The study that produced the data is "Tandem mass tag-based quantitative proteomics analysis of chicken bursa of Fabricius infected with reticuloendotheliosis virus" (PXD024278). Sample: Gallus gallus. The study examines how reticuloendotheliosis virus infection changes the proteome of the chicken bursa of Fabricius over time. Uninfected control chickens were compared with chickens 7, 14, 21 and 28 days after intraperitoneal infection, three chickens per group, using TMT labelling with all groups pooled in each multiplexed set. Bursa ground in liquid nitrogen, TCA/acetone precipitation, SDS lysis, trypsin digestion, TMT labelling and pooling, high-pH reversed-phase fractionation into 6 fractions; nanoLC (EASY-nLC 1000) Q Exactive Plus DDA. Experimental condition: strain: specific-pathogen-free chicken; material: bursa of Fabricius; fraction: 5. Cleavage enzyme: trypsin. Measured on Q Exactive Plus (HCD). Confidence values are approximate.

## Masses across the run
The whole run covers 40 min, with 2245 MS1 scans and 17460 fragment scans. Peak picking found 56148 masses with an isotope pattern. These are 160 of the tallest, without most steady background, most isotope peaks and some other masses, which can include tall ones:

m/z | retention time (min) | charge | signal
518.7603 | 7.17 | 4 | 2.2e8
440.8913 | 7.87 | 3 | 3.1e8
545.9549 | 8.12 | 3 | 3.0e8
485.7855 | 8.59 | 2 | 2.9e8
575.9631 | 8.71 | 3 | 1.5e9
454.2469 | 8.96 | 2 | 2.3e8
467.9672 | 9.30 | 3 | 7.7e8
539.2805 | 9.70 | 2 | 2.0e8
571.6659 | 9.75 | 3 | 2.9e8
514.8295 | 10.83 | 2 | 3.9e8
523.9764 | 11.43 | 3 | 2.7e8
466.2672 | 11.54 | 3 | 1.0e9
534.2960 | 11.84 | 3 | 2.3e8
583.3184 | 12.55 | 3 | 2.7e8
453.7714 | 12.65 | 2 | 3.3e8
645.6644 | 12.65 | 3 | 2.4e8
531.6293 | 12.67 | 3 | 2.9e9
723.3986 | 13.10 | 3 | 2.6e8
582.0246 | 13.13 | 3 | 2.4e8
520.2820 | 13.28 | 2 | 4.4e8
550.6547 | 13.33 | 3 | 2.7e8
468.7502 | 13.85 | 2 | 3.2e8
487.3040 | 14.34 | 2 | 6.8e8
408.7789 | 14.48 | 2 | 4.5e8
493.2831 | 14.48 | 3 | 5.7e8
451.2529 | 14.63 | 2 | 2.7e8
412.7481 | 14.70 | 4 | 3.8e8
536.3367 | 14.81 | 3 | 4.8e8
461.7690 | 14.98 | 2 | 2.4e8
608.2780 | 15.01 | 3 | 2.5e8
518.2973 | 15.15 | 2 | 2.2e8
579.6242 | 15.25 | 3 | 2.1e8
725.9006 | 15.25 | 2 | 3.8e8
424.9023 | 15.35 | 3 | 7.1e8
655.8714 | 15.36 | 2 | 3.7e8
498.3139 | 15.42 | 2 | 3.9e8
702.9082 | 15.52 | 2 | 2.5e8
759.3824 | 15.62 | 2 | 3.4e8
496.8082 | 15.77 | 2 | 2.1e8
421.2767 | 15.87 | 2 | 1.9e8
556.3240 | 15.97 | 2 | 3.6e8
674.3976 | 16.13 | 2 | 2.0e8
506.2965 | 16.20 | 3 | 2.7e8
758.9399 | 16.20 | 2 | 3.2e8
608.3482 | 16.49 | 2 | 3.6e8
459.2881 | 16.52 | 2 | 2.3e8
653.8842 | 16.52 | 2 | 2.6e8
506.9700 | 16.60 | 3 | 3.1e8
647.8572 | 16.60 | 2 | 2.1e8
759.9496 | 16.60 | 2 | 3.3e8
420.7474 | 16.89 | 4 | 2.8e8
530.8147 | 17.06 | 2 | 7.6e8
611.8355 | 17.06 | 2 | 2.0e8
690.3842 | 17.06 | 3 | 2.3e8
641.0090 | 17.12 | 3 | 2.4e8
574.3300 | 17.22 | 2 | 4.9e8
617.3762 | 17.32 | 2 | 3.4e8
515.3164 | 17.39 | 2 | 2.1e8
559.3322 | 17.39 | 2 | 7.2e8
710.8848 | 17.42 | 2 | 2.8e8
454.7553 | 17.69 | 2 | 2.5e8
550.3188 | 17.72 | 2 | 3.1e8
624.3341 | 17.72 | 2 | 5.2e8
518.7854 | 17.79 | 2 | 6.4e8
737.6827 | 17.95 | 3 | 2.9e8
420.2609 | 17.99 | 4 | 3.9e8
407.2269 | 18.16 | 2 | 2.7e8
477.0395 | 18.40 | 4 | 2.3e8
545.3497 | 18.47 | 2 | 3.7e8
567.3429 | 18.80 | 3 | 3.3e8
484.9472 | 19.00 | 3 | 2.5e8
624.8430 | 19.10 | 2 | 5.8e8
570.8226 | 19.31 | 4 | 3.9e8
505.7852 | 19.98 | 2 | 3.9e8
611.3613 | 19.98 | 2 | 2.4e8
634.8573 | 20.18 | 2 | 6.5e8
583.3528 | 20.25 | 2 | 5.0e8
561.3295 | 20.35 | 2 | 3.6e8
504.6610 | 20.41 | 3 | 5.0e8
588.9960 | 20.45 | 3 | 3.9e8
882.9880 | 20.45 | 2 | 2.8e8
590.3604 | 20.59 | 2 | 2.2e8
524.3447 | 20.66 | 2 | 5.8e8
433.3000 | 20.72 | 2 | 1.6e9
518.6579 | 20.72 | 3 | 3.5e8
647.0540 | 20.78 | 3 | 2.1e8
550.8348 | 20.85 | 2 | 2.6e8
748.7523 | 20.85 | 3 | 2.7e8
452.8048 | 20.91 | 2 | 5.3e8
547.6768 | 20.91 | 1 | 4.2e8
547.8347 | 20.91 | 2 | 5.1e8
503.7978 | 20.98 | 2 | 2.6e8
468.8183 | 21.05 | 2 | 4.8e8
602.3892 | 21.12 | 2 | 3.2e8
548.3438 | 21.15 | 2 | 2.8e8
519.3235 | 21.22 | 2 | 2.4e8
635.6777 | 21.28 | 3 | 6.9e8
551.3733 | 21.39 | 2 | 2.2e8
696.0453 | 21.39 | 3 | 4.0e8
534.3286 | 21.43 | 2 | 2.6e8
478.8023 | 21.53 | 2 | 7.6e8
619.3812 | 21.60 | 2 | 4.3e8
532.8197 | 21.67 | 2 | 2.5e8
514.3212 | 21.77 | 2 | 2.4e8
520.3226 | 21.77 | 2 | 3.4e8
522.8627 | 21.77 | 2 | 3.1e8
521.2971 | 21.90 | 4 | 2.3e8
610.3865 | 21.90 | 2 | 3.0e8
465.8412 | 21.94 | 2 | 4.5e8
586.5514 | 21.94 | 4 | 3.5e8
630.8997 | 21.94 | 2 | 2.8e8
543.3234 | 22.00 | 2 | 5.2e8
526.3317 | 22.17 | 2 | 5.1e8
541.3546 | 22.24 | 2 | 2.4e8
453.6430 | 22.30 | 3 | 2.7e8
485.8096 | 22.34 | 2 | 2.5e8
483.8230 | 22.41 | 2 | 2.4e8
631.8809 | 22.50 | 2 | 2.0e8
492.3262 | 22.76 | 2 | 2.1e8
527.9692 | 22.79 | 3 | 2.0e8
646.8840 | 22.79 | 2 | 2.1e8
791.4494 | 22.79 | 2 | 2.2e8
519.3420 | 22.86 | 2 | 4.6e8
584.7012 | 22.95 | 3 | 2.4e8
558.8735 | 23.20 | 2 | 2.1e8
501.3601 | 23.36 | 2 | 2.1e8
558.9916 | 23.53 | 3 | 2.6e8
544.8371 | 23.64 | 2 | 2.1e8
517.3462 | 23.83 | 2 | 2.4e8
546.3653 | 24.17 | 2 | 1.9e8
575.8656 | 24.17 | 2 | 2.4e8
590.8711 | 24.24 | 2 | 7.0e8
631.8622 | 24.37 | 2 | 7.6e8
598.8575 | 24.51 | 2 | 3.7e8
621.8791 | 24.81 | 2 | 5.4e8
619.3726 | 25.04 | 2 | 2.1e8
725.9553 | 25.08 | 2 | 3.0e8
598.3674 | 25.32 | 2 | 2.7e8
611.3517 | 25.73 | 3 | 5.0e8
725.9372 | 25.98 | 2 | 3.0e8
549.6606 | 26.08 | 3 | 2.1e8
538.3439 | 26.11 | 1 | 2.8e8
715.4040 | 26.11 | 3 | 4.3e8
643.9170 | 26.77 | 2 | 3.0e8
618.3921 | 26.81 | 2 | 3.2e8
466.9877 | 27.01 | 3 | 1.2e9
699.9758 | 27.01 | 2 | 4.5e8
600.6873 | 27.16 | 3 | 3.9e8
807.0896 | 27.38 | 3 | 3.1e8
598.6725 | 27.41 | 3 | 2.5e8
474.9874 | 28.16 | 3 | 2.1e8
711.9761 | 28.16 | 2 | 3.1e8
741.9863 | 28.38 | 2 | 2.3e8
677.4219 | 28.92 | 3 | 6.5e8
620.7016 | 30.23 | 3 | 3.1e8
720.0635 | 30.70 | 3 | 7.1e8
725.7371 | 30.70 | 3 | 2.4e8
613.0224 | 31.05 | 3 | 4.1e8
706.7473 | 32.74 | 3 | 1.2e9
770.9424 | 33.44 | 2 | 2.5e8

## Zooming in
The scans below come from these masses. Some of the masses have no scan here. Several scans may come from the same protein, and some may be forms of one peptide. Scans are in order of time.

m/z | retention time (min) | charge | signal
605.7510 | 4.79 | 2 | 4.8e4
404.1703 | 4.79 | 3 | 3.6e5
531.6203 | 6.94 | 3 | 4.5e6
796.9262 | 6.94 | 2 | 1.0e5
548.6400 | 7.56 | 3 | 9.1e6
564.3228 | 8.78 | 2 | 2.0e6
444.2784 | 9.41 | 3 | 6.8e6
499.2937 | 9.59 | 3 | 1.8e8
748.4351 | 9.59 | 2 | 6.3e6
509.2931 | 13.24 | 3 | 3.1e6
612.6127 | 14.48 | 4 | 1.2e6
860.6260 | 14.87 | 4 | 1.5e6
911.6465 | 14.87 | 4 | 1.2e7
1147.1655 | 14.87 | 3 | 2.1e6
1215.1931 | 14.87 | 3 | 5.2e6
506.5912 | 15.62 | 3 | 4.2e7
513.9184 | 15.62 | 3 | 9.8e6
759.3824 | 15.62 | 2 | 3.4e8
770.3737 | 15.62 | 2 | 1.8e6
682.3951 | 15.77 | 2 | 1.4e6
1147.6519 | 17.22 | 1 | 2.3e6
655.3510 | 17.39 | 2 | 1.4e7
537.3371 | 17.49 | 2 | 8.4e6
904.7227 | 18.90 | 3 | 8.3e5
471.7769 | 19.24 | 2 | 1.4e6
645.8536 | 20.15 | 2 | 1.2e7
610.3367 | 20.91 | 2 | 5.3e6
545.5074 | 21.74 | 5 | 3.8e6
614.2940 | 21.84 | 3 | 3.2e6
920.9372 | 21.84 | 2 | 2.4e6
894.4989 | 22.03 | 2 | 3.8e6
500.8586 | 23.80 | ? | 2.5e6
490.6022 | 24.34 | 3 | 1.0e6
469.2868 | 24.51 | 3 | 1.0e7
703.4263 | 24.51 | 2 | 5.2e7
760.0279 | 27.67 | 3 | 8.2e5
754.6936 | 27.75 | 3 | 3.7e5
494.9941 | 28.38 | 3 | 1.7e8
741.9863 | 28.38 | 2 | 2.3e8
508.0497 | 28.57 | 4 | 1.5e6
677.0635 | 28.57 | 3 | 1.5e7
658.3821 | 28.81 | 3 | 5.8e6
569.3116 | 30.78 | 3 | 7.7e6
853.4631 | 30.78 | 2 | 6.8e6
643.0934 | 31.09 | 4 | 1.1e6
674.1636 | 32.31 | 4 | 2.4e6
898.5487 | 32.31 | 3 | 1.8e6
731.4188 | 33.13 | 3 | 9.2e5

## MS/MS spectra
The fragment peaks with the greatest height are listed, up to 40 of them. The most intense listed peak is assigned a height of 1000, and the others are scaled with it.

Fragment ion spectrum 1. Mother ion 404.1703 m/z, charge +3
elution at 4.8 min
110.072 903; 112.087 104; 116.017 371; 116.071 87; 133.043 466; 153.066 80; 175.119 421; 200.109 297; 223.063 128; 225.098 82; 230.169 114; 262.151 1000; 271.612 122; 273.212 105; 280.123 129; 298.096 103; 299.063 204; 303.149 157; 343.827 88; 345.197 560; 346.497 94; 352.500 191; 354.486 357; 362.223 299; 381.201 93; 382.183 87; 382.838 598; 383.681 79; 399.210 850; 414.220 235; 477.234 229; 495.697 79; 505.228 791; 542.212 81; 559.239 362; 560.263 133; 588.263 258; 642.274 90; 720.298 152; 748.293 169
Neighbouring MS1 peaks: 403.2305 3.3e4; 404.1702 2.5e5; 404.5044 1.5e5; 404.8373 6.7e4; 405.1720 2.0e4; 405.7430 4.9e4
Possible sequences:
* (tmt)-DC(cam)M(ox)C(cam)HSR (0.99)
From: ADAM like decysin 1 (ADAMDEC1, A0A8V0ZFU0)
Assignments: y2 at 262.151, imm H at 110.072, y3 at 399.210, b2 at 505.228, precursor-64^3+ at 382.838, b1 at 345.197, imm C(cam) at 133.043, y1 at 175.119, y4 at 559.239, y3^2+ at 200.109, b3-64 at 588.263, a2 at 477.234, b4-64 at 748.293, y4^2+ at 280.123, y4-17^2+ at 271.612, intact tag at 230.169, imm R-17 at 112.087, internal C(cam)H at 298.096, y3-18 at 381.201, y5-64 at 642.274, y3-17 at 382.183, internal HS at 225.098, y4-17 at 542.212

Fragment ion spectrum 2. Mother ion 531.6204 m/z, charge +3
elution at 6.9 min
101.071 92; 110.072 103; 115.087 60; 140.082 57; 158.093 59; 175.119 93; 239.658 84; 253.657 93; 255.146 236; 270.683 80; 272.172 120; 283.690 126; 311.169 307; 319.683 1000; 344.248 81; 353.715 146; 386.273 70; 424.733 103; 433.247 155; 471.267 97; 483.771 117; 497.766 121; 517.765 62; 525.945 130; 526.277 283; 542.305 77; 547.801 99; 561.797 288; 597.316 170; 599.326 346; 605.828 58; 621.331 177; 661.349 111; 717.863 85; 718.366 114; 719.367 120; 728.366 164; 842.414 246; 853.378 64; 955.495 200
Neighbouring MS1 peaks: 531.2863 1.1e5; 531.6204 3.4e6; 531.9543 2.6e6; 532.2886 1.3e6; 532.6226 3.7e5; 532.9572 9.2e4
Possible sequences:
* (tmt)-RHDINEGAAQPR (0.99)
From: EF hand-containing protein 1 (Q49B65)
Assignments: b3^2+ at 319.683, y6 at 599.326, b3-17^2+ at 311.169, b8^2+ at 561.797, b7^2+ at 526.277, y8 at 842.414, y2-17 at 255.146, y9 at 955.495, b3-17 at 621.331, b9^2+ at 597.316, y7 at 728.366, b5^2+ at 433.247, precursor-17^3+ at 525.945, b6^2+ at 497.766, y2 at 272.172, b10^2+ at 661.349, imm H at 110.072, b5-17^2+ at 424.733, y4 at 471.267, y1 at 175.119, b2-17^2+ at 253.657, imm Q at 101.071, y5 at 542.305, b1 at 386.273, b7-17^2+ at 517.765, y1-17 at 158.093

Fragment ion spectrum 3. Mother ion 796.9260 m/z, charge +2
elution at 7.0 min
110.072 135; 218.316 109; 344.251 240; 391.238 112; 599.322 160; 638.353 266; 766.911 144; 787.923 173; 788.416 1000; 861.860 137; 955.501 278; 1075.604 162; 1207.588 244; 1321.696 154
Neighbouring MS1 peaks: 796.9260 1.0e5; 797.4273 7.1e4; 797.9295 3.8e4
Possible sequences:
* (tmt)-RHDINEGAAQPR (0.90)
From: EF hand-containing protein 1 (Q49B65)
Assignments: precursor-17^2+ at 788.416, y9 at 955.501, b3 at 638.353, y11 at 1207.588, precursor-18^2+ at 787.923, y6 at 599.322, b10 at 1321.696, imm H at 110.072

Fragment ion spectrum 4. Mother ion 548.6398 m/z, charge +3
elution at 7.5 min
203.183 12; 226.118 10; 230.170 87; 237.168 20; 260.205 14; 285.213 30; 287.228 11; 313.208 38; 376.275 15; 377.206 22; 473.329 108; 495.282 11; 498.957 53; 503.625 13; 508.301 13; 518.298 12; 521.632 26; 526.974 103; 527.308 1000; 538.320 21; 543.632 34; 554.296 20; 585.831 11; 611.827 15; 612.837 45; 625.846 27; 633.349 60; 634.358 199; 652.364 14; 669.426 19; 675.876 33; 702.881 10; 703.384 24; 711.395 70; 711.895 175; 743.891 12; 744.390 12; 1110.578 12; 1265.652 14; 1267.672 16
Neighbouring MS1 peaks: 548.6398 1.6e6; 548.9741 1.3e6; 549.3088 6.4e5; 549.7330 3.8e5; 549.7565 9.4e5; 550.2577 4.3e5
Possible sequences:
* (tmt)-M(ox)PQNNQGRPK(tmt) (0.90)
From: Nucleolin (NCL, P15771)
Assignments: precursor-64^3+ at 527.308, y9^2+ at 634.358, y2 at 473.329, intact tag at 230.170, y9-17^2+ at 625.846, b1 at 377.206, b3-64 at 538.320, y2^2+ at 237.168, y4-17 at 669.426, y1 at 376.275, b4-64 at 652.364, y8^2+ at 585.831

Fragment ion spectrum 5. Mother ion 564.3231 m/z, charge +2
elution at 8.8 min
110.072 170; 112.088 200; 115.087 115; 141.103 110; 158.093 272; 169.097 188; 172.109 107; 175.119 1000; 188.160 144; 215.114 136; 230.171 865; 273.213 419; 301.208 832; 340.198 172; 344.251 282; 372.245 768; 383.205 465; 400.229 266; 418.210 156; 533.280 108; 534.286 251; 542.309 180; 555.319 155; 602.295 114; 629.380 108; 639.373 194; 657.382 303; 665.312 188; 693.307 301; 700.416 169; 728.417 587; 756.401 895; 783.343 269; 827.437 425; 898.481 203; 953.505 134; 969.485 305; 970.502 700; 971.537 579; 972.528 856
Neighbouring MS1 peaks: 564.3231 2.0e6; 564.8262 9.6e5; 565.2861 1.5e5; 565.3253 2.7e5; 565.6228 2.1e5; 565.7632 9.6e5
Possible sequences:
* (tmt)-AAPSTAPAGR (0.99)
From: Chromosome 1 open reading frame 116 (C1orf116, A0A8V1A7H2)
Assignments: y1 at 175.119, y8 at 756.401, intact tag at 230.171, b1 at 301.208, b2 at 372.245, b6 at 728.417, y4-17 at 383.205, y9 at 827.437, a1 at 273.213, b5 at 657.382, a2 at 344.251, y1-17 at 158.093, y4 at 400.229, imm R-17 at 112.088, b5-18 at 639.373, internal AP at 169.097, a6 at 700.416, precursor-18^2+ at 555.319, y2-17 at 215.114, internal AP-28 at 141.103, a5 at 629.380

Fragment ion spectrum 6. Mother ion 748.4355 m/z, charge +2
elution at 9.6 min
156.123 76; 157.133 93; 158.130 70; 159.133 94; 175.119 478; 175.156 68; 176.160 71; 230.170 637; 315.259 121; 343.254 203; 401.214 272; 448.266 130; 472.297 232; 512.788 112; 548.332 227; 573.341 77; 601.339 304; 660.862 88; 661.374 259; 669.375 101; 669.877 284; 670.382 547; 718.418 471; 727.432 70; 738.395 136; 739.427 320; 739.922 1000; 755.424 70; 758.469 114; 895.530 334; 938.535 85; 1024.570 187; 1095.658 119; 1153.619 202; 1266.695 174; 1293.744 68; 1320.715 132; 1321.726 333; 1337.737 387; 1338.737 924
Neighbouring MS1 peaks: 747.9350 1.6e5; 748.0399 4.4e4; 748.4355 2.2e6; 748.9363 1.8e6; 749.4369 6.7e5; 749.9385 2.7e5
Possible sequences:
* (tmt)-LEEHK(tmt)PER (0.99)
From: Translationally-controlled tumor protein homolog (TPT1, P43347)
Assignments: precursor-17^2+ at 739.922, intact tag at 230.170, y1 at 175.119, y5 at 895.530, precursor-18^2+ at 739.427, b3 at 601.339, y3 at 401.214, b7^2+ at 661.374, b2 at 472.297, b5^2+ at 548.332, b1 at 343.254, y7 at 1153.619, y6 at 1024.570, b4 at 738.395, y5^2+ at 448.266, a1 at 315.259, b5 at 1095.658, y4 at 758.469, y6^2+ at 512.788, a3 at 573.341

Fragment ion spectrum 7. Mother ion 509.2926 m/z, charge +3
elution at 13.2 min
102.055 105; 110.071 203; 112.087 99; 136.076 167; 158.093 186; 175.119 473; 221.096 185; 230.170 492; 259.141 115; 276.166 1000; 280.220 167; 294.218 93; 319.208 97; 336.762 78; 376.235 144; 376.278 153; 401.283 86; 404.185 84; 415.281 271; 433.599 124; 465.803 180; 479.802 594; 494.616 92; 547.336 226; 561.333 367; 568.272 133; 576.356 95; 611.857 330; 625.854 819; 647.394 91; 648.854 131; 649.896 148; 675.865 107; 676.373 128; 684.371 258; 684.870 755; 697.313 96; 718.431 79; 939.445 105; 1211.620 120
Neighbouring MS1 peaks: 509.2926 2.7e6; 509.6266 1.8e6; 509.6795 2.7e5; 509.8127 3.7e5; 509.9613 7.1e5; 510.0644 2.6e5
Possible sequences:
* (tmt)-K(tmt)LEEYETR (0.99)
From: DAB2 interacting protein (DAB2IP, A0A8V1A5A8)
Assignments: y2 at 276.166, b6^2+ at 625.854, b4^2+ at 479.802, intact tag at 230.170, y1 at 175.119, b5^2+ at 561.333, b3^2+ at 415.281, y1-17 at 158.093, imm Y at 136.076, y4 at 568.272, b7^2+ at 676.373, y2-17 at 259.141, y7 at 939.445, imm E at 102.055, imm R-17 at 112.087, y5 at 697.313, b1^2+ at 294.218

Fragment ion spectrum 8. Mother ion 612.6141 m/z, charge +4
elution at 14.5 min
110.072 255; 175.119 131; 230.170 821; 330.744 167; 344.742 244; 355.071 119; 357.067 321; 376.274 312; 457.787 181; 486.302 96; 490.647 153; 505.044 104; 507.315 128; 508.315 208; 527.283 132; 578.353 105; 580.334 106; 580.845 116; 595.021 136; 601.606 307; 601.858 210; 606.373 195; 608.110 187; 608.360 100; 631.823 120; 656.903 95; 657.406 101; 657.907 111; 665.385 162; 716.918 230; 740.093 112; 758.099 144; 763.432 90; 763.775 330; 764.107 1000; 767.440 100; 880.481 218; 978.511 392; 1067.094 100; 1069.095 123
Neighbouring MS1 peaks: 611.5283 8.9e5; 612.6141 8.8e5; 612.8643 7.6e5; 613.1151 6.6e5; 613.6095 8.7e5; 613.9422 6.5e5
Possible sequences:
* (tmt)-TK(tmt)PETPK(tmt)PSESAMK(tmt) (0.99)
From: Shootin-1 (SHTN1, A0A8V0ZT01)
Assignments: intact tag at 230.170, y7 at 978.511, y1 at 376.274, b2^2+ at 344.742, y9^2+ at 716.918, y12^2+ at 880.481, b5^2+ at 508.315, precursor-18^4+ at 608.110, b4^2+ at 457.787, y4 at 665.385, b7^3+ at 490.647, b10^3+ at 595.021, y2 at 507.315, y3 at 578.353, y10^2+ at 767.440, precursor-17^4+ at 608.360

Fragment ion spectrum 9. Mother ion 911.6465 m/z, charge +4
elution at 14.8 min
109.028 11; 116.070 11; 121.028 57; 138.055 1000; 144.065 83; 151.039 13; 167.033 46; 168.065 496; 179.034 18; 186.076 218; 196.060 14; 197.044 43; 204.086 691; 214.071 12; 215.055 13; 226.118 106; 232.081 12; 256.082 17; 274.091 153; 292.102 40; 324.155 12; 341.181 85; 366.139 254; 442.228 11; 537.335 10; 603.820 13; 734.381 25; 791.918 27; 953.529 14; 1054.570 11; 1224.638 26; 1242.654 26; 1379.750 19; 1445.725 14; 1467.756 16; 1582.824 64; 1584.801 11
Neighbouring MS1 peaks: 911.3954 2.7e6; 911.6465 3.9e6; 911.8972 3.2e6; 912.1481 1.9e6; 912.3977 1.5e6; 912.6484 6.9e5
Possible sequences:
* (tmt)-GHLNVTSTPQP, glycosylated (about 2264 Da of glycan, composition uncertain) (0.90)
From: Cathelicidin-B1 (CATHB1, Q5F378)
Assignments: oxonium HexNAc fragment at 138.055, oxonium HexNAc at 204.086, oxonium HexNAc-2H2O at 168.065, oxonium HexHexNAc at 366.139, oxonium HexNAc-H2O at 186.076, y2-18 at 226.118, y3 at 341.181, oxonium HexNAc fragment at 144.065, Y1 at 1582.824, Y1^2+ at 791.918, Y0 at 1379.750, y3-17 at 324.155, y1 at 116.070, y4 at 442.228, b3 at 537.335

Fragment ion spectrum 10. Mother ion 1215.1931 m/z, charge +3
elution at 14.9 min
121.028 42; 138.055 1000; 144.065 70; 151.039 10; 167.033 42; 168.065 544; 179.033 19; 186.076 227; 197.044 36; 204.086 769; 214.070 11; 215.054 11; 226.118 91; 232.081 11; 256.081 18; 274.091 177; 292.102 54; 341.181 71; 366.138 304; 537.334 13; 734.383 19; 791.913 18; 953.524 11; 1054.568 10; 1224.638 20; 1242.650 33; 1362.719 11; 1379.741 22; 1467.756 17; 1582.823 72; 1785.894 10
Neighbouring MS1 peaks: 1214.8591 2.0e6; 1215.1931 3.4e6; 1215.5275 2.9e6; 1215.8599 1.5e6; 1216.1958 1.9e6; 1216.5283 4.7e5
Possible sequences:
* (tmt)-GHLNVTSTPQP plus an N-glycan near 2264 Da; its composition is open (0.90)
From: Cathelicidin-B1 (CATHB1, Q5F378)
Assignments: oxonium HexNAc fragment at 138.055, oxonium HexNAc at 204.086, oxonium HexNAc-2H2O at 168.065, oxonium HexHexNAc at 366.138, oxonium HexNAc-H2O at 186.076, y2-18 at 226.118, Y1 at 1582.823, y3 at 341.181, oxonium HexNAc fragment at 144.065, Y0 at 1379.741, Y1^2+ at 791.913, b3 at 537.334, Y2 at 1785.894

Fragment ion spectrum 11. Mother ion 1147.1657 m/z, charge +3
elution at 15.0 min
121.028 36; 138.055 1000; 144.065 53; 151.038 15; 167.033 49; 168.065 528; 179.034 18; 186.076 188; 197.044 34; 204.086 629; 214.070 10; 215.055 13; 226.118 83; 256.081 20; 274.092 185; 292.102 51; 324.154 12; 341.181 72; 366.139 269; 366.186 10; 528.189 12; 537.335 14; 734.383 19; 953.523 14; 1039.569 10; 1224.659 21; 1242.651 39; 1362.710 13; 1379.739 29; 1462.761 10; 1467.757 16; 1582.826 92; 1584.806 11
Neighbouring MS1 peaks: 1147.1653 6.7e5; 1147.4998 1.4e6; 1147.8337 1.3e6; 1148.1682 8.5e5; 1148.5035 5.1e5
Possible sequences:
* (tmt)-GHLNVTSTPQP carrying about 2060 Da of N-glycan of unsettled composition (0.90)
From: Cathelicidin-B1 (CATHB1, Q5F378)
Assignments: oxonium HexNAc fragment at 138.055, oxonium HexNAc at 204.086, oxonium HexNAc-2H2O at 168.065, oxonium HexHexNAc at 366.139, oxonium HexNAc-H2O at 186.076, oxonium NeuAc-H2O at 274.092, Y1 at 1582.826, y2-18 at 226.118, y3 at 341.181, oxonium HexNAc fragment at 144.065, oxonium NeuAc at 292.102, Y0 at 1379.739, b3 at 537.335, y3-17 at 324.154, oxonium Hex2HexNAc at 528.189, b8 at 1039.569

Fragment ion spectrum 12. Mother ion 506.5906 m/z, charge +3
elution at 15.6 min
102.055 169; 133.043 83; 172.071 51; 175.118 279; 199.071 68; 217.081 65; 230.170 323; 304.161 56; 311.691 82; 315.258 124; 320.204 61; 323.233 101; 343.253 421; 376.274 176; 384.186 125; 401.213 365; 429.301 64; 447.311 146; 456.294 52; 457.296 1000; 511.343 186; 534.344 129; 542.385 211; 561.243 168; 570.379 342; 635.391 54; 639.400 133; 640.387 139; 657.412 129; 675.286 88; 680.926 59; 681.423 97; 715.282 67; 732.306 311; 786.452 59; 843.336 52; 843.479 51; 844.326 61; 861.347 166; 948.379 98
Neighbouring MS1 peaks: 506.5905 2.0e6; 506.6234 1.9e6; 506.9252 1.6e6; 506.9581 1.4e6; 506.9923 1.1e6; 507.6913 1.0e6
Possible sequences:
* (tmt)-INISEGNC(cam)PER (0.99)
From: Poly(rC) binding protein 2 (PCBP2, A0A8V1A118)
Assignments: b2 at 457.296, b1 at 343.253, y3 at 401.213, b3 at 570.379, intact tag at 230.170, y6 at 732.306, y1 at 175.118, a3 at 542.385, imm E at 102.055, y4 at 561.243, y7 at 861.347, b4-17 at 640.387, b4-18 at 639.400, b4 at 657.412, y3-17 at 384.186, a1 at 315.258, y8 at 948.379, y5 at 675.286, imm C(cam) at 133.043, internal SE-18 at 199.071, y6-17 at 715.282, internal SE at 217.081, a2 at 429.301, y7-17 at 844.326, b5 at 786.452, y2 at 304.161, y7-18 at 843.336, internal GN at 172.071, b6 at 843.479

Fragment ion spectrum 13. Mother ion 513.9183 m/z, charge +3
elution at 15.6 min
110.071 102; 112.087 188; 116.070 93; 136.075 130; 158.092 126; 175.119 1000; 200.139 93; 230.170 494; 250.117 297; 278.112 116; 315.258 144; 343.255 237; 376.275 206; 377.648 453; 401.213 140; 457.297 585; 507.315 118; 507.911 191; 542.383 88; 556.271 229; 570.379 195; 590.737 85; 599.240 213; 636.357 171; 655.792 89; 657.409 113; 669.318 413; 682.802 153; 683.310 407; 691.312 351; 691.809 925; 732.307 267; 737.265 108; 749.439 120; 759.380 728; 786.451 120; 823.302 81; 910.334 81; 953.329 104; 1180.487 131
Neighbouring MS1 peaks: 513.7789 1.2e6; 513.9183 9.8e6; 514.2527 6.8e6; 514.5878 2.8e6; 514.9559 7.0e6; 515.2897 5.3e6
Relative to scan 12, the neutral mass is about 21.98 Da heavier. Shared peaks include scan 12's b1, b2, b3, b4, y1, y3 and y6.
Possible sequences:
* (tmt)-INISEGNC(cam)PER with a sodium ion in place of a proton (+21.982 Da); the site is not settled (0.90)
From: Poly(rC) binding protein 2 (PCBP2, A0A8V1A118)
Assignments: y1 at 175.119, b2 at 457.297, intact tag at 230.170, y6 at 732.307, b1 at 343.255, b3 at 570.379, precursor-18^3+ at 507.911, imm R-17 at 112.087, a1 at 315.258, y3 at 401.213, y1-17 at 158.092, b4 at 657.409, y8-17 at 953.329, a3 at 542.383, y10-17^2+ at 590.737

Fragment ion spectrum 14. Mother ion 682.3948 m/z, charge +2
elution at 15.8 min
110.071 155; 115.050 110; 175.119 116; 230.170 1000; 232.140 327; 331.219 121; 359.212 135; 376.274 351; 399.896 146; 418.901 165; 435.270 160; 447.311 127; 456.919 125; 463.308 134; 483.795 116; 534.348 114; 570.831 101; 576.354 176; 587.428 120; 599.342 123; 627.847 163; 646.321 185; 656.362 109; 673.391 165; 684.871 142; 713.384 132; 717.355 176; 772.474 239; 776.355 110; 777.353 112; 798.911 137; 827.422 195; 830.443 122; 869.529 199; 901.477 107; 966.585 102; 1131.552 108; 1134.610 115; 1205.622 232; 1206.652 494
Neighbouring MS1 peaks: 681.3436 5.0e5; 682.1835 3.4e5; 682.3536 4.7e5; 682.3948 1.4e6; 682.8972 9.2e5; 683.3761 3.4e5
Possible sequences:
* (tmt)-ESAEALASK(tmt) (0.90)
* (tmt)-ETEQLASK(tmt) (0.10)
More than one sequence is compatible with the scan.
From: Shootin-1 (SHTN1, A0A8V0ZT01)
Assignments for the first candidate: intact tag at 230.170, y1 at 376.274, b4 at 646.321, b5 at 717.355, precursor-18^2+ at 673.391, b1 at 359.212, y2 at 463.308, b6 at 830.443, a1 at 331.219, y3 at 534.348, b7 at 901.477

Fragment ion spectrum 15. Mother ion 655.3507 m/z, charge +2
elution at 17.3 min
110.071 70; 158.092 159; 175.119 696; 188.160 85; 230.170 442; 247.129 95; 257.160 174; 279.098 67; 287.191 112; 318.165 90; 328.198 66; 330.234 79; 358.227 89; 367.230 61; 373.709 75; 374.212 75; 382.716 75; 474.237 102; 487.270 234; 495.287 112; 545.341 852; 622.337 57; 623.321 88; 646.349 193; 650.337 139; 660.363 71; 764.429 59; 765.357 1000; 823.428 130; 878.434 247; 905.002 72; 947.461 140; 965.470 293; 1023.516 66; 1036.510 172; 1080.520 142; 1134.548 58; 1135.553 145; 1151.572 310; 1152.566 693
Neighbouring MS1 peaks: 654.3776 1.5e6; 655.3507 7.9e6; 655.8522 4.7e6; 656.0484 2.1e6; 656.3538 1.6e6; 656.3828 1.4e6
Possible sequences:
* (tmt)-GAEYDLSAVR (0.99)
From: Transcription factor p65 (RELA, P98152)
Assignments: b5 at 765.357, y5 at 545.341, y1 at 175.119, intact tag at 230.170, b7 at 965.470, b6 at 878.434, b3 at 487.270, precursor-18^2+ at 646.349, y2-17 at 257.160, b8 at 1036.510, y1-17 at 158.092, b7-18 at 947.461, b4 at 650.337, y7 at 823.428, b1 at 287.191, b2 at 358.227, a2 at 330.234, y6 at 660.363, internal YD at 279.098, y3-17 at 328.198, y9 at 1023.516, a4 at 622.337

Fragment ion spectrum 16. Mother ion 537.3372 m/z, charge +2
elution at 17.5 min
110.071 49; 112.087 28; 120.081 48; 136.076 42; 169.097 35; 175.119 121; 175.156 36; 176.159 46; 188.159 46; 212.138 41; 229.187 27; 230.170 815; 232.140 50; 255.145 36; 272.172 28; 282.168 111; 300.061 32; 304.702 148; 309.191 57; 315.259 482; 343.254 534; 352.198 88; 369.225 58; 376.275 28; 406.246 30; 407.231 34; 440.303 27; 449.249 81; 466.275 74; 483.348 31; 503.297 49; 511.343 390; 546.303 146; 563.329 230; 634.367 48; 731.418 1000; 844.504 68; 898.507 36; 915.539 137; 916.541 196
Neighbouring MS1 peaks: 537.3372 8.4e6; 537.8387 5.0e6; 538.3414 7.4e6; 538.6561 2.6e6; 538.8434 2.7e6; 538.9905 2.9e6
Possible sequences:
* (tmt)-LPAPPPPR (0.85)
* (tmt)-IPAPPPPR (0.15)
I/L variants: identical fragment masses.
From: VRK serine/threonine kinase 3 (VRK3, A0A8V0Z9B7)
Assignments for the first candidate: y7 at 731.418, intact tag at 230.170, b1 at 343.254, a1 at 315.259, b3 at 511.343, y5 at 563.329, y5-17 at 546.303, y1 at 175.119, y5^2+ at 282.168, y3-17 at 352.198, y4-17 at 449.249, y4 at 466.275, y3 at 369.225, y6 at 634.367, y2-17 at 255.145, internal PA at 169.097, a3 at 483.348, imm R-17 at 112.087, y2 at 272.172, b2 at 440.303

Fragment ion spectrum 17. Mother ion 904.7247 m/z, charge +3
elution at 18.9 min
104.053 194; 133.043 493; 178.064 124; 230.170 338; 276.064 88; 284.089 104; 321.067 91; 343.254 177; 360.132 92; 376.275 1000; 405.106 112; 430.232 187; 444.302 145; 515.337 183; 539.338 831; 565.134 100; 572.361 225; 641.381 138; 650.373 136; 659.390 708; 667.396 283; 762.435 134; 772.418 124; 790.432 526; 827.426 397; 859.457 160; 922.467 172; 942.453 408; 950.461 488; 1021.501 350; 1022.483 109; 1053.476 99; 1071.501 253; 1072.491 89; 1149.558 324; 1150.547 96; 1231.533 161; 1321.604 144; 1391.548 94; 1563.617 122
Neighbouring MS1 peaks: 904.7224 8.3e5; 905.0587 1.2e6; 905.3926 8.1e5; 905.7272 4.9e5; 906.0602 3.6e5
Possible sequences:
* (tmt)-LTAGSMC(cam)AQGDC(cam)C(cam)EDC(cam)QYK(tmt) (0.99)
From: ADAM like decysin 1 (ADAMDEC1, A0A8V0ZFU0)
Assignments: y1 at 376.275, y2 at 539.338, b5 at 659.390, b6 at 790.432, imm C(cam) at 133.043, b7 at 950.461, y5 at 942.453, y4 at 827.426, b8 at 1021.501, intact tag at 230.170, b9 at 1149.558, y3 at 667.396, y6 at 1071.501, b4 at 572.361, imm M at 104.053, b3 at 515.337, b1 at 343.254, a7 at 922.467, y7 at 1231.533, b2 at 444.302, b11 at 1321.604, b5-18 at 641.381, y3-17 at 650.373, a6 at 762.435, b6-18 at 772.418, y10 at 1563.617, internal C(cam)ED at 405.106, internal DC(cam)C(cam)E at 565.134, y6-18 at 1053.476, y8 at 1391.548, internal C(cam)AQ at 360.132, internal C(cam)C(cam) at 321.067, internal DC(cam) at 276.064

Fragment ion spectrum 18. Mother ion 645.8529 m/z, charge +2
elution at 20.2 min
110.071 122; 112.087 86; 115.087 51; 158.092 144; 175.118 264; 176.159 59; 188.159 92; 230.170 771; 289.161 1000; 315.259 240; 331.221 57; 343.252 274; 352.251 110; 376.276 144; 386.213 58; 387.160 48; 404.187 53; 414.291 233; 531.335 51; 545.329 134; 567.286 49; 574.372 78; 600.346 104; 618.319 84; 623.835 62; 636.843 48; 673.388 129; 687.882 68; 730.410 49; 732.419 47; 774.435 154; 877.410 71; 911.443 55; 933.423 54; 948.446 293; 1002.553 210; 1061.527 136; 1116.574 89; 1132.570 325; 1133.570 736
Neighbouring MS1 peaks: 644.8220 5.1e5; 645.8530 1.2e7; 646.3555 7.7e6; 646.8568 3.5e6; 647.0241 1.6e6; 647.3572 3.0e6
Possible sequences:
* (tmt)-IAMQTLDGGR (0.99)
From: Short-chain specific acyl-CoA dehydrogenase, mitochondrial (ACADS, Q5ZL56)
Assignments: y3 at 289.161, intact tag at 230.170, y9 at 948.446, b1 at 343.252, y1 at 175.118, a1 at 315.259, b2 at 414.291, b7 at 1002.553, b5 at 774.435, y1-17 at 158.092, b3 at 545.329, b4 at 673.388, imm R-17 at 112.087, y6 at 618.319, y8 at 877.410, y4 at 404.187, y4-17 at 387.160, precursor-18^2+ at 636.843

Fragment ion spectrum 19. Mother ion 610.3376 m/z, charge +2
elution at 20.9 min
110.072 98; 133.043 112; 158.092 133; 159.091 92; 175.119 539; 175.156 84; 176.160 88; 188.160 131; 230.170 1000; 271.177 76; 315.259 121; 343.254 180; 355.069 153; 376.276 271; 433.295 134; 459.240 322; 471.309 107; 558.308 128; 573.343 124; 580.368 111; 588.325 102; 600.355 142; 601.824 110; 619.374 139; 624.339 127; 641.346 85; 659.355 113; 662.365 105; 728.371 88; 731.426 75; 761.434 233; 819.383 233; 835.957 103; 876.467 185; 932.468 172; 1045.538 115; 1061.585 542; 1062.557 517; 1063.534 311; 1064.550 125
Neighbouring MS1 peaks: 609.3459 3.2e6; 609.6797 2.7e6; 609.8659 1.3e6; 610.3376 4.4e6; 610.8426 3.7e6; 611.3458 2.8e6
Possible sequences:
* (tmt)-NDVTC(cam)LLR (0.99)
From: VRK serine/threonine kinase 3 (VRK3, A0A8V0Z9B7)
Assignments: intact tag at 230.170, y1 at 175.119, b2 at 459.240, y6 at 761.434, b5 at 819.383, y7 at 876.467, b6 at 932.468, y1-17 at 158.092, b3 at 558.308, b4 at 659.355, imm C(cam) at 133.043, precursor-17^2+ at 601.824, y5 at 662.365, b4-18 at 641.346, y2-17 at 271.177

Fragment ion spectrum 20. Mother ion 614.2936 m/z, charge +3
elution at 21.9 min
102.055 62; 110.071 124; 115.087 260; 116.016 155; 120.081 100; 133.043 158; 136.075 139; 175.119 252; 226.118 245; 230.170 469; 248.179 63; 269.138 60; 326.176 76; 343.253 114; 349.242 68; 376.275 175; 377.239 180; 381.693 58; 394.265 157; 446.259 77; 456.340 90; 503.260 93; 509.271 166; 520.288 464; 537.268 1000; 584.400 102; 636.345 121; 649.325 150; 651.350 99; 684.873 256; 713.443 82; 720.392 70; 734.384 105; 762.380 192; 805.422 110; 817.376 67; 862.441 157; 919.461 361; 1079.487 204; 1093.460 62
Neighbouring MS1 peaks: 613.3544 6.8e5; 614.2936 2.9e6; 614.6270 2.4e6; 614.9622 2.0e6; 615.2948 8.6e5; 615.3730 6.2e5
Possible sequences:
* (tmt)-FC(cam)PQC(cam)GGGVEPTFR (0.99)
From: VRK serine/threonine kinase 3 (VRK3, A0A8V0Z9B7)
Assignments: b2 at 537.268, intact tag at 230.170, y4 at 520.288, y9 at 919.461, y1 at 175.119, internal PQ at 226.118, y10 at 1079.487, b4 at 762.380, b1 at 377.239, a2 at 509.271, imm C(cam) at 133.043, y8 at 862.441, y5 at 649.325, y7 at 805.422, a4 at 734.384, imm F at 120.081, y4-17 at 503.260, a1 at 349.242, b8 at 1093.460, imm E at 102.055

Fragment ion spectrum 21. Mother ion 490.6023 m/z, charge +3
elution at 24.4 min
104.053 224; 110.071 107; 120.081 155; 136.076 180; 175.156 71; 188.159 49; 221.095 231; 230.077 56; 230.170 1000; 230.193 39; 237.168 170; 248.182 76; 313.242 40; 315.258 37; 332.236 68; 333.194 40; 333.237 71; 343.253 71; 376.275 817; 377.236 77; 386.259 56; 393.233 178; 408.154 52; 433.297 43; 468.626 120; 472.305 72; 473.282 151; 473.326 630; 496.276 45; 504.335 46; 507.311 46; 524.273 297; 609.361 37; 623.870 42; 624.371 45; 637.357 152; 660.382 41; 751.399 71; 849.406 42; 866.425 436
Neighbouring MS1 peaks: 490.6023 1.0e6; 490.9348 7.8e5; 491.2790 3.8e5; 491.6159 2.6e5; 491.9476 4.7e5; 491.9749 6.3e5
Possible sequences:
* (tmt)-YMLNDMPK(tmt) (0.99)
From: ADAM like decysin 1 (ADAMDEC1, A0A8V0ZFU0)
Assignments: intact tag at 230.170, y1 at 376.275, y2 at 473.326, b5 at 866.425, b2 at 524.273, imm M at 104.053, imm Y at 136.076, b1 at 393.233, y2^2+ at 237.168, b3 at 637.357, b4 at 751.399, internal ND at 230.077, a2 at 496.276, b5-17 at 849.406, a3 at 609.361

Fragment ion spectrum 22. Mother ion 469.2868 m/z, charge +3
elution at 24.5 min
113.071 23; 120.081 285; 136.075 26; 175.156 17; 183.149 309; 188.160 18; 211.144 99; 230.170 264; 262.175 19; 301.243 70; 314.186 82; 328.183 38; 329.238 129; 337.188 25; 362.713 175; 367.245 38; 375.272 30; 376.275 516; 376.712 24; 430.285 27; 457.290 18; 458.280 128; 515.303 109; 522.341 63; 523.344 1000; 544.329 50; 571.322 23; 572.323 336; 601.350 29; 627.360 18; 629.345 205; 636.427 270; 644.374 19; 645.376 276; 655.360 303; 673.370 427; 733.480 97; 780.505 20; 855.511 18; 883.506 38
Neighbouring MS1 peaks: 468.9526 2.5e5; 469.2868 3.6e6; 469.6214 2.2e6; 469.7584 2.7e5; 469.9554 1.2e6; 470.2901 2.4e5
Possible sequences:
* (tmt)-VEGGTPLFK(tmt) (0.99)
From: Dihydrolipoyllysine-residue succinyltransferase component of 2-oxoglutarate dehydrogenase complex, mitochondrial (DLST, A0A1D5PQV3)
Assignments: y2 at 523.344, y1 at 376.275, b5 at 673.370, b4 at 572.323, internal PL-28 at 183.149, b5-18 at 655.360, imm F at 120.081, a5 at 645.376, y3 at 636.427, intact tag at 230.170, b1 at 329.238, b2 at 458.280, b3 at 515.303, internal PL at 211.144, y4 at 733.480, a1 at 301.243, a4 at 544.329, y4^2+ at 367.245, b7 at 883.506, a2 at 430.285, y2^2+ at 262.175, a7 at 855.511

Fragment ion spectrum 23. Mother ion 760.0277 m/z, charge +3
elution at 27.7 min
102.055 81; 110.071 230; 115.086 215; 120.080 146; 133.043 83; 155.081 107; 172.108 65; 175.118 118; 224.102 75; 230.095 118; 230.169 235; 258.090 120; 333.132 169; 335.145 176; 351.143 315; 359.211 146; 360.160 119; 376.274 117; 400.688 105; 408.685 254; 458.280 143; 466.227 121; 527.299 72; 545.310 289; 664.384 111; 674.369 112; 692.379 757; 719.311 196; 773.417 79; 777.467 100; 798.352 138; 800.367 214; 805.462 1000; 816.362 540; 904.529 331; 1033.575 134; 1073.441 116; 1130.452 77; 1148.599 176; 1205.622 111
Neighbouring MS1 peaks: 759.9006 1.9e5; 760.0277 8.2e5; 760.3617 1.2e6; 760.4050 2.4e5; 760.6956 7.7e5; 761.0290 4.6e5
Possible sequences:
* (tmt)-EVSFLVEDGPC(cam)PP(ox)GVDC(cam)R (0.70)
From: Cathelicidin-B1 (CATHB1, Q5F378), if the peptide is right
Assignments: b5 at 805.462, b4 at 692.379, y7 at 816.362, b6 at 904.529, b3 at 545.310, y7^2+ at 408.685, intact tag at 230.169, y6 at 719.311, b8 at 1148.599, y2 at 335.145, imm F at 120.080, b1 at 359.211, b2 at 458.280, y7-18 at 798.352, b7 at 1033.575, internal PC(cam) at 258.090, y6^2+ at 360.160, y1 at 175.118, internal PC(cam)-28 at 230.095, y9 at 1073.441, b4-18 at 674.369, a4 at 664.384, b9 at 1205.622, internal GP at 155.081, a5 at 777.467, imm C(cam) at 133.043, imm E at 102.055, b3-18 at 527.299

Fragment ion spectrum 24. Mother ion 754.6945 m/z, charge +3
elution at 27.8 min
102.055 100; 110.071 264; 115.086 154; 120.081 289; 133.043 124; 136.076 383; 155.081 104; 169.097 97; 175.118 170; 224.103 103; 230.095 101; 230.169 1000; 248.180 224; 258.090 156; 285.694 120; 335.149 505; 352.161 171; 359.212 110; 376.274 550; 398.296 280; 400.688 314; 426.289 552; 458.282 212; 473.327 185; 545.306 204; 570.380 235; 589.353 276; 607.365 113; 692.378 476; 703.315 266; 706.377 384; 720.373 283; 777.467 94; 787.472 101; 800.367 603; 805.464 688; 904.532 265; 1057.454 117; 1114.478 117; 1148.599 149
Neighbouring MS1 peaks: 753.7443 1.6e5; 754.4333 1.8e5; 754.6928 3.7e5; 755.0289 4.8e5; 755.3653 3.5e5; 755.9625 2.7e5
Possible sequences:
* (tmt)-EVSFLVEDGPC(cam)PPGVDC(cam)R (0.99)
From: Cathelicidin-B1 (CATHB1, Q5F378)
Assignments: intact tag at 230.169, b5 at 805.464, y7 at 800.367, y2 at 335.149, b4 at 692.378, y7^2+ at 400.688, imm F at 120.081, y6 at 703.315, b6 at 904.532, b2 at 458.282, b3 at 545.306, y6^2+ at 352.161, y1 at 175.118, internal PC(cam) at 258.090, b8 at 1148.599, imm C(cam) at 133.043, y10 at 1114.478, y9 at 1057.454, b1 at 359.212, internal GP at 155.081, internal PC(cam)-28 at 230.095, imm E at 102.055, a5 at 777.467

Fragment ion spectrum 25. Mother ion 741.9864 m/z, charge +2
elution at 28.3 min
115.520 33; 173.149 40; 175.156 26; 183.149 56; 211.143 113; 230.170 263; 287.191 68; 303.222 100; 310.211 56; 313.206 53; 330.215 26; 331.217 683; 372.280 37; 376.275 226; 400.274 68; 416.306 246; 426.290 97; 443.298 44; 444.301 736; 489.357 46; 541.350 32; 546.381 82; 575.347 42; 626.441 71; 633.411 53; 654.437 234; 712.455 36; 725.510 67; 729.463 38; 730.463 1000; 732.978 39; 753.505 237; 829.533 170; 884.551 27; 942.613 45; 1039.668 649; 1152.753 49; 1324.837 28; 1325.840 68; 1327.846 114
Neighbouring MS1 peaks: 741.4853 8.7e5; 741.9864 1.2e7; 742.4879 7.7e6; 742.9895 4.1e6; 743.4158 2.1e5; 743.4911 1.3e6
Possible sequences:
* (tmt)-TIPIVPSGIK(tmt) (0.99)
From: Lumican (LUM, P51890)
Assignments: y5 at 730.463, b2 at 444.301, b1 at 331.217, y8 at 1039.668, intact tag at 230.170, a2 at 416.306, b5 at 753.505, b4 at 654.437, y1 at 376.275, y6 at 829.533, internal IP at 211.143, a1 at 303.222, b2-18 at 426.290, y3 at 546.381, a4 at 626.441, a5 at 725.510, internal IP-28 at 183.149, internal PIV at 310.211, y4 at 633.411, y9 at 1152.753, y2 at 489.357, y7 at 942.613, precursor-18^2+ at 732.978, y5-18 at 712.455, b3 at 541.350

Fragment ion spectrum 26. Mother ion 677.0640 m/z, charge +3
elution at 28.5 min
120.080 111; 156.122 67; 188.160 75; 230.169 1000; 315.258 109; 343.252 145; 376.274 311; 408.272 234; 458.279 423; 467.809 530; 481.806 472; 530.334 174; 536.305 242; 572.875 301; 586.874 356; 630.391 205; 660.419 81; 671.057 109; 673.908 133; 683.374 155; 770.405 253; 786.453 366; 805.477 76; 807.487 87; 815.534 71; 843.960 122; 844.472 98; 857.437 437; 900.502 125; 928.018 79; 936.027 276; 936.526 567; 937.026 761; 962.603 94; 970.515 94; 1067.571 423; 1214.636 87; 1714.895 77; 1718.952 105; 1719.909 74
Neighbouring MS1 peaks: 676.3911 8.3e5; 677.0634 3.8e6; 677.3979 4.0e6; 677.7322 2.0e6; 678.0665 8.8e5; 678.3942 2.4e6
Possible sequences:
* (tmt)-IN(deam)K(tmt)FPLSSFC(cam)K(tmt) (0.99)
From: Lumican (LUM, P51890)
Assignments: intact tag at 230.169, b4^2+ at 481.806, y5 at 857.437, y7 at 1067.571, b2 at 458.279, y9^2+ at 786.453, b6^2+ at 586.874, y1 at 376.274, y4 at 770.405, y2 at 536.305, b3^2+ at 408.272, b7^2+ at 630.391, b5^2+ at 530.334, y3 at 683.374, b1 at 343.252, b8^2+ at 673.908, y10^2+ at 843.960, imm F at 120.080, precursor-18^3+ at 671.057, a1 at 315.258, y6 at 970.515, b4 at 962.603, y8 at 1214.636, b3 at 815.534

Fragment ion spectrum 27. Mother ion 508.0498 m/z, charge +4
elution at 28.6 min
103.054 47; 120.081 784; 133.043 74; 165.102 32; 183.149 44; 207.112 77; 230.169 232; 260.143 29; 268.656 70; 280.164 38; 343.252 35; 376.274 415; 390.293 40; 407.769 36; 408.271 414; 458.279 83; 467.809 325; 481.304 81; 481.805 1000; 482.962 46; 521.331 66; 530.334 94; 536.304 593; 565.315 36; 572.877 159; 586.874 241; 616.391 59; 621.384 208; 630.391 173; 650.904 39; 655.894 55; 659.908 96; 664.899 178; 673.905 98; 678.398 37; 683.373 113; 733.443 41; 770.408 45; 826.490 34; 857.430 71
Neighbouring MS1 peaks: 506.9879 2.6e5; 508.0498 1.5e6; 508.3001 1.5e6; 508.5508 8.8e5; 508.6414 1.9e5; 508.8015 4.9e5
Same neutral mass as scan 26, at another charge and at about the same time. The peaks in common include scan 26's b6^2+, b7^2+, b8^2+, y1, y2, y3, y4 and y5.
Possible sequences:
* (tmt)-IN(deam)K(tmt)FPLSSFC(cam)K(tmt) (0.99)
From: Lumican (LUM, P51890)
Assignments: b4^2+ at 481.805, imm F at 120.081, y2 at 536.304, y1 at 376.274, b3^2+ at 408.271, b6^2+ at 586.874, intact tag at 230.169, b7-18^2+ at 621.384, b8-18^2+ at 664.899, b7^2+ at 630.391, y3 at 683.373, b8^2+ at 673.905, b5^2+ at 530.334, b2 at 458.279, imm C(cam) at 133.043, y5 at 857.430, y2^2+ at 268.656, b5-18^2+ at 521.331, y4 at 770.408, b1 at 343.252, y2-17^2+ at 260.143

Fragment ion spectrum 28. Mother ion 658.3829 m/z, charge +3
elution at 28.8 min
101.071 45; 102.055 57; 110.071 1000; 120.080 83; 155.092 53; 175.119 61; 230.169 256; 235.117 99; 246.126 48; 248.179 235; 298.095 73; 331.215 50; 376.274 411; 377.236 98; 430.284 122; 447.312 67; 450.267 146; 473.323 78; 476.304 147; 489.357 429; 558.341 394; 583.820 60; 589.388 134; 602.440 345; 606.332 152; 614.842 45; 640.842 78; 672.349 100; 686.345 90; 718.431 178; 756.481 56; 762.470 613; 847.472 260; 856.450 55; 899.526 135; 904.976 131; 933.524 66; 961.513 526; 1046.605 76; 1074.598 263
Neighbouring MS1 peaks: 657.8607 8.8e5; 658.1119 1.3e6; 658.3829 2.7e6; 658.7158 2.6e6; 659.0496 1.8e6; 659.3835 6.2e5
Possible sequences:
* (tmt)-FVIEENLHC(cam)IIK(tmt) (0.99)
From: Nuclear cap-binding protein subunit 1 (NCBP1, Q5ZJZ6)
Assignments: imm H at 110.071, y4 at 762.470, b6 at 961.513, y2 at 489.357, y1 at 376.274, y3 at 602.440, b7 at 1074.598, b5 at 847.472, intact tag at 230.169, b4 at 718.431, b8^2+ at 606.332, b2 at 476.304, y5^2+ at 450.267, y5 at 899.526, b3 at 589.388, b1 at 377.236, b9^2+ at 686.345, imm F at 120.080, a7 at 1046.605, internal HC(cam) at 298.095, a6 at 933.524, imm E at 102.055

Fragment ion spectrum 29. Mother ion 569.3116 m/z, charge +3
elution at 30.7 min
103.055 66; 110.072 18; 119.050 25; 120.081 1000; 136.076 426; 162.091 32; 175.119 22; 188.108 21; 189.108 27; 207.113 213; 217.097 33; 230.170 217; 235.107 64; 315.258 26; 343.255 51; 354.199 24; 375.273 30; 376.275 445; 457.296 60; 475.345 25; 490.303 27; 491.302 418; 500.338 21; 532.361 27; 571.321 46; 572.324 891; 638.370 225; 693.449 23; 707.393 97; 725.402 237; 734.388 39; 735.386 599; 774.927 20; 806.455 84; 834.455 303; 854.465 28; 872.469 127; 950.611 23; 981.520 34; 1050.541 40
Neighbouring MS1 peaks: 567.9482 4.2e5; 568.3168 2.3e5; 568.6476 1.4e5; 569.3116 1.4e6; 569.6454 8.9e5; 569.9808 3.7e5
Possible sequences:
* (tmt)-LNDYVFSFDK(tmt) (0.99)
From: Arginine--tRNA ligase, cytoplasmic (RARS1, Q5ZM11)
Assignments: imm F at 120.081, b3 at 572.324, b4 at 735.386, y1 at 376.275, imm Y at 136.076, y2 at 491.302, b5 at 834.455, y4 at 725.402, y3 at 638.370, intact tag at 230.170, internal FS-28 at 207.113, y5 at 872.469, y4-18 at 707.393, a5 at 806.455, internal FS at 235.107, b2 at 457.296, b1 at 343.255, b7-18 at 1050.541, b6 at 981.520, internal FS-18 at 217.097, y5-18 at 854.465, a1 at 315.258, y4-18^2+ at 354.199

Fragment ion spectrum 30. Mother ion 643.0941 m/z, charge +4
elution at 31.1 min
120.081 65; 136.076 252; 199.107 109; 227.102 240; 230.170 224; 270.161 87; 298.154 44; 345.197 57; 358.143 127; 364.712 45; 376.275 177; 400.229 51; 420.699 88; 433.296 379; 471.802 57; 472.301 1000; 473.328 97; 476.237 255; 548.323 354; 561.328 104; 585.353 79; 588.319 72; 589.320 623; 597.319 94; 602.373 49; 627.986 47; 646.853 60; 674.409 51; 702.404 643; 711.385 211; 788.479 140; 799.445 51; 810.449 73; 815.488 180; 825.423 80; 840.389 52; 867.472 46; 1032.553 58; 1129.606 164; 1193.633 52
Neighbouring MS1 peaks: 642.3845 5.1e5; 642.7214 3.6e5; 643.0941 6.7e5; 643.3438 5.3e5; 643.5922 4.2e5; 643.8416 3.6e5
Possible sequences: unassigned

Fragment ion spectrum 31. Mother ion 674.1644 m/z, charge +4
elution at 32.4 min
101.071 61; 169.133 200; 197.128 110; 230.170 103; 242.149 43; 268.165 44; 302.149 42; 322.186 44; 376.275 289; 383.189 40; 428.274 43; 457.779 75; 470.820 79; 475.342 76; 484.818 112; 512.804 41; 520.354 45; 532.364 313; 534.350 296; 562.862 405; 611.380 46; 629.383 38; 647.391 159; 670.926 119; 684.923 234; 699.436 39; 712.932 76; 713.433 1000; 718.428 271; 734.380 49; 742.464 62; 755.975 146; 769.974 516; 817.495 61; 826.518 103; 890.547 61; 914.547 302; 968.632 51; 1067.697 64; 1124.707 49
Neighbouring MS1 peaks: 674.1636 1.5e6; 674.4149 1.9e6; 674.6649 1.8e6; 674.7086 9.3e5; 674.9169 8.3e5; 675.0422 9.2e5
Possible sequences:
* (tmt)-K(tmt)GPNIVGPFGLLQPVADGVK(tmt) (0.99)
From: NADH-ubiquinone oxidoreductase chain 1 (MT-ND1, P18936)
Assignments: b10^2+ at 713.433, b11^2+ at 769.974, b7^2+ at 562.862, y3 at 532.364, y7 at 914.547, b6^2+ at 534.350, y1 at 376.275, y5 at 718.428, b9^2+ at 684.923, internal PV-28 at 169.133, y4 at 647.391, b5^2+ at 484.818, internal PV at 197.128, intact tag at 230.170, b12^2+ at 826.518, y2 at 475.342, y7^2+ at 457.779, b6 at 1067.697, imm Q at 101.071, y6 at 817.495, b13^2+ at 890.547, b5 at 968.632, b7 at 1124.707, internal PVA at 268.165, b4^2+ at 428.274, internal LQ at 242.149, internal GPF at 302.149, y8-18^2+ at 512.804, internal PVAD at 383.189, y4-18 at 629.383

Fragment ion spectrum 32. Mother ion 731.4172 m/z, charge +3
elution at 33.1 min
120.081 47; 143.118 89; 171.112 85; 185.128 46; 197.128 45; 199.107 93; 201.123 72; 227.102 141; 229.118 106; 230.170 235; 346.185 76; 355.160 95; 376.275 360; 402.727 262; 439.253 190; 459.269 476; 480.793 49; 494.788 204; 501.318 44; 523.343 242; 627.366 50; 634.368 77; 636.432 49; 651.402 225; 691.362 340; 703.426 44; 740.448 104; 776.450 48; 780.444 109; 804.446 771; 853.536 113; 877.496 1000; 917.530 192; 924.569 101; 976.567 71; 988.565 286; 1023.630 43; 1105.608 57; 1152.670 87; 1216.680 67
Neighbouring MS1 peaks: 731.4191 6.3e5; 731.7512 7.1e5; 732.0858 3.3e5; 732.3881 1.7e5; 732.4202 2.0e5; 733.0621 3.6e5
Possible sequences:
* (tmt)-M(ox)GSLGLLAVEVPEQFK(tmt) (0.99)
From: Short-chain specific acyl-CoA dehydrogenase, mitochondrial (ACADS, Q5ZL56)
Assignments: y5 at 877.496, b6 at 804.446, y1 at 376.275, b5 at 691.362, b8 at 988.565, y2 at 523.343, intact tag at 230.170, y3 at 651.402, b7 at 917.530, y5^2+ at 439.253, internal PE at 227.102, b7-64 at 853.536, y4 at 780.444, internal VE at 229.118, b6-64 at 740.448, b8-64 at 924.569, internal PEQ at 355.160, internal PE-28 at 199.107, internal LG-28 at 143.118, internal LG at 171.112, internal SL at 201.123, y6 at 976.567, b10 at 1216.680, y7 at 1105.608, b5-64 at 627.366, a6 at 776.450, imm F at 120.081, internal LA at 185.128, internal VP at 197.128

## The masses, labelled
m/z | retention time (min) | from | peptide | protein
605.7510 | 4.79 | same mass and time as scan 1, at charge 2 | (tmt)-DC(cam)M(ox)C(cam)HSR | ADAMDEC1
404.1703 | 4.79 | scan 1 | (tmt)-DC(cam)M(ox)C(cam)HSR | ADAMDEC1
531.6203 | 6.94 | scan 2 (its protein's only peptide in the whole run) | (tmt)-RHDINEGAAQPR | EF hand-containing protein 1 (Q49B65) (rests on one peptide)
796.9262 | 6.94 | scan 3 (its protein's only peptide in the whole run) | (tmt)-RHDINEGAAQPR | EF hand-containing protein 1 (Q49B65) (rests on one peptide)
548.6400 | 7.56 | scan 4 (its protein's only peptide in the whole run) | (tmt)-M(ox)PQNNQGRPK(tmt) | NCL (rests on one peptide)
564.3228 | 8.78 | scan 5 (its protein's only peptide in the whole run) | (tmt)-AAPSTAPAGR | C1orf116 (rests on one peptide)
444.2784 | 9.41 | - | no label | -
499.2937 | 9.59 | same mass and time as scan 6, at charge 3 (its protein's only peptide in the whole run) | (tmt)-LEEHK(tmt)PER | TPT1 (rests on one peptide)
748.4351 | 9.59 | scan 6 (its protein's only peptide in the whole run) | (tmt)-LEEHK(tmt)PER | TPT1 (rests on one peptide)
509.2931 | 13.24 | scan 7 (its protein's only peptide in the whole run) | (tmt)-K(tmt)LEEYETR | DAB2IP (rests on one peptide)
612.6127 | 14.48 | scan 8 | (tmt)-TK(tmt)PETPK(tmt)PSESAMK(tmt) | SHTN1
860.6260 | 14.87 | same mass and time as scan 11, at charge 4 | (tmt)-GHLNVTSTPQP with an N-glycan of about 2060 Da, composition not settled | CATHB1
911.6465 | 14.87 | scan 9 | (tmt)-GHLNVTSTPQP carrying about 2264 Da of N-glycan of unsettled composition | CATHB1
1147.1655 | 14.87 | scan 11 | (tmt)-GHLNVTSTPQP carrying about 2060 Da of N-glycan of unsettled composition | CATHB1
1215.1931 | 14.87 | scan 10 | (tmt)-GHLNVTSTPQP carrying about 2264 Da of N-glycan of unsettled composition | CATHB1
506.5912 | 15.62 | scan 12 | (tmt)-INISEGNC(cam)PER | PCBP2
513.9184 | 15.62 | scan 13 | (tmt)-INISEGNC(cam)PER and a sodium ion in place of a proton (+21.982 Da), position not fixed by the fragments | PCBP2
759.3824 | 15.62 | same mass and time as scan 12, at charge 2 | (tmt)-INISEGNC(cam)PER | PCBP2
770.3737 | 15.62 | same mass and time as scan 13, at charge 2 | (tmt)-INISEGNC(cam)PER with a sodium ion in place of a proton (+21.982 Da); the site is not settled | PCBP2
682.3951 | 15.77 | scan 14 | (tmt)-ESAEALASK(tmt) | SHTN1
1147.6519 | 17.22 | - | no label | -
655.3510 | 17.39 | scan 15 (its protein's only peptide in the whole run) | (tmt)-GAEYDLSAVR | RELA (rests on one peptide)
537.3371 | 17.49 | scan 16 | (tmt)-LPAPPPPR | VRK3
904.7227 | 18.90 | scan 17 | (tmt)-LTAGSMC(cam)AQGDC(cam)C(cam)EDC(cam)QYK(tmt) | ADAMDEC1
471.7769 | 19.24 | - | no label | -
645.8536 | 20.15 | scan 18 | (tmt)-IAMQTLDGGR | ACADS
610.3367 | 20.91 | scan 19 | (tmt)-NDVTC(cam)LLR | VRK3
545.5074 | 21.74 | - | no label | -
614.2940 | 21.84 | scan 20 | (tmt)-FC(cam)PQC(cam)GGGVEPTFR | VRK3
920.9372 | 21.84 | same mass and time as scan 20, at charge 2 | (tmt)-FC(cam)PQC(cam)GGGVEPTFR | VRK3
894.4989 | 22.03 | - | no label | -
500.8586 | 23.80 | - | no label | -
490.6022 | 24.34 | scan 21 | (tmt)-YMLNDMPK(tmt) | ADAMDEC1
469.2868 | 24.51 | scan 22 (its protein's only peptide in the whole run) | (tmt)-VEGGTPLFK(tmt) | DLST (rests on one peptide)
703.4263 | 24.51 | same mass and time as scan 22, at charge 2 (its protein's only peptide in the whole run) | (tmt)-VEGGTPLFK(tmt) | DLST (rests on one peptide)
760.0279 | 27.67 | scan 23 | (tmt)-EVSFLVEDGPC(cam)PP(ox)GVDC(cam)R (uncertain) | CATHB1, if the peptide is right
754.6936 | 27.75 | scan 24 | (tmt)-EVSFLVEDGPC(cam)PPGVDC(cam)R | CATHB1
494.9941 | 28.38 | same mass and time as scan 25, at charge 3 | (tmt)-TIPIVPSGIK(tmt) | LUM
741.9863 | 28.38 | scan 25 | (tmt)-TIPIVPSGIK(tmt) | LUM
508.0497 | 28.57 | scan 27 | (tmt)-IN(deam)K(tmt)FPLSSFC(cam)K(tmt) | LUM
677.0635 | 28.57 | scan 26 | (tmt)-IN(deam)K(tmt)FPLSSFC(cam)K(tmt) | LUM
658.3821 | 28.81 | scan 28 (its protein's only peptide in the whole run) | (tmt)-FVIEENLHC(cam)IIK(tmt) | NCBP1 (rests on one peptide)
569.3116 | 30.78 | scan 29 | (tmt)-LNDYVFSFDK(tmt) | RARS1
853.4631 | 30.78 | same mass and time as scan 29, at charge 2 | (tmt)-LNDYVFSFDK(tmt) | RARS1
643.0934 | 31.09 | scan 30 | no label | -
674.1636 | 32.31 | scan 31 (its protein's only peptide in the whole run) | (tmt)-K(tmt)GPNIVGPFGLLQPVADGVK(tmt) | MT-ND1 (rests on one peptide)
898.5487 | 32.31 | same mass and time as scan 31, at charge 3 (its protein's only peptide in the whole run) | (tmt)-K(tmt)GPNIVGPFGLLQPVADGVK(tmt) | MT-ND1 (rests on one peptide)
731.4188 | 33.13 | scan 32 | (tmt)-M(ox)GSLGLLAVEVPEQFK(tmt) | ACADS

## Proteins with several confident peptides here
- Scans 1, 17 and 21: 3 peptides of ADAM like decysin 1 (ADAMDEC1, A0A8V0ZFU0). These scans cover residues 352-358, 385-392 and 440-458 of its 804 residues.
- Scans 8 and 14: 2 peptides of Shootin-1 (SHTN1, A0A8V0ZT01). These scans cover residues 104-112 and 459-472 of its 649 residues.
- Scans 9, 10, 11 and 24: 2 peptides of Cathelicidin-B1 (CATHB1, Q5F378). These scans cover residues 162-179 and 241-251 of its 251 residues. Scan 23 may belong here too.
- Scans 16, 19 and 20: 3 peptides of VRK serine/threonine kinase 3 (VRK3, A0A8V0Z9B7). These scans cover residues 45-58, 67-74 and 387-394 of its 453 residues.
- Scans 18 and 32: 2 peptides of Short-chain specific acyl-CoA dehydrogenase, mitochondrial (ACADS, Q5ZL56). These scans cover residues 78-93 and 267-276 of its 416 residues.
- Scans 25, 26 and 27: 2 peptides of Lumican (LUM, P51890). These scans cover residues 63-72 and 291-301 of its 343 residues.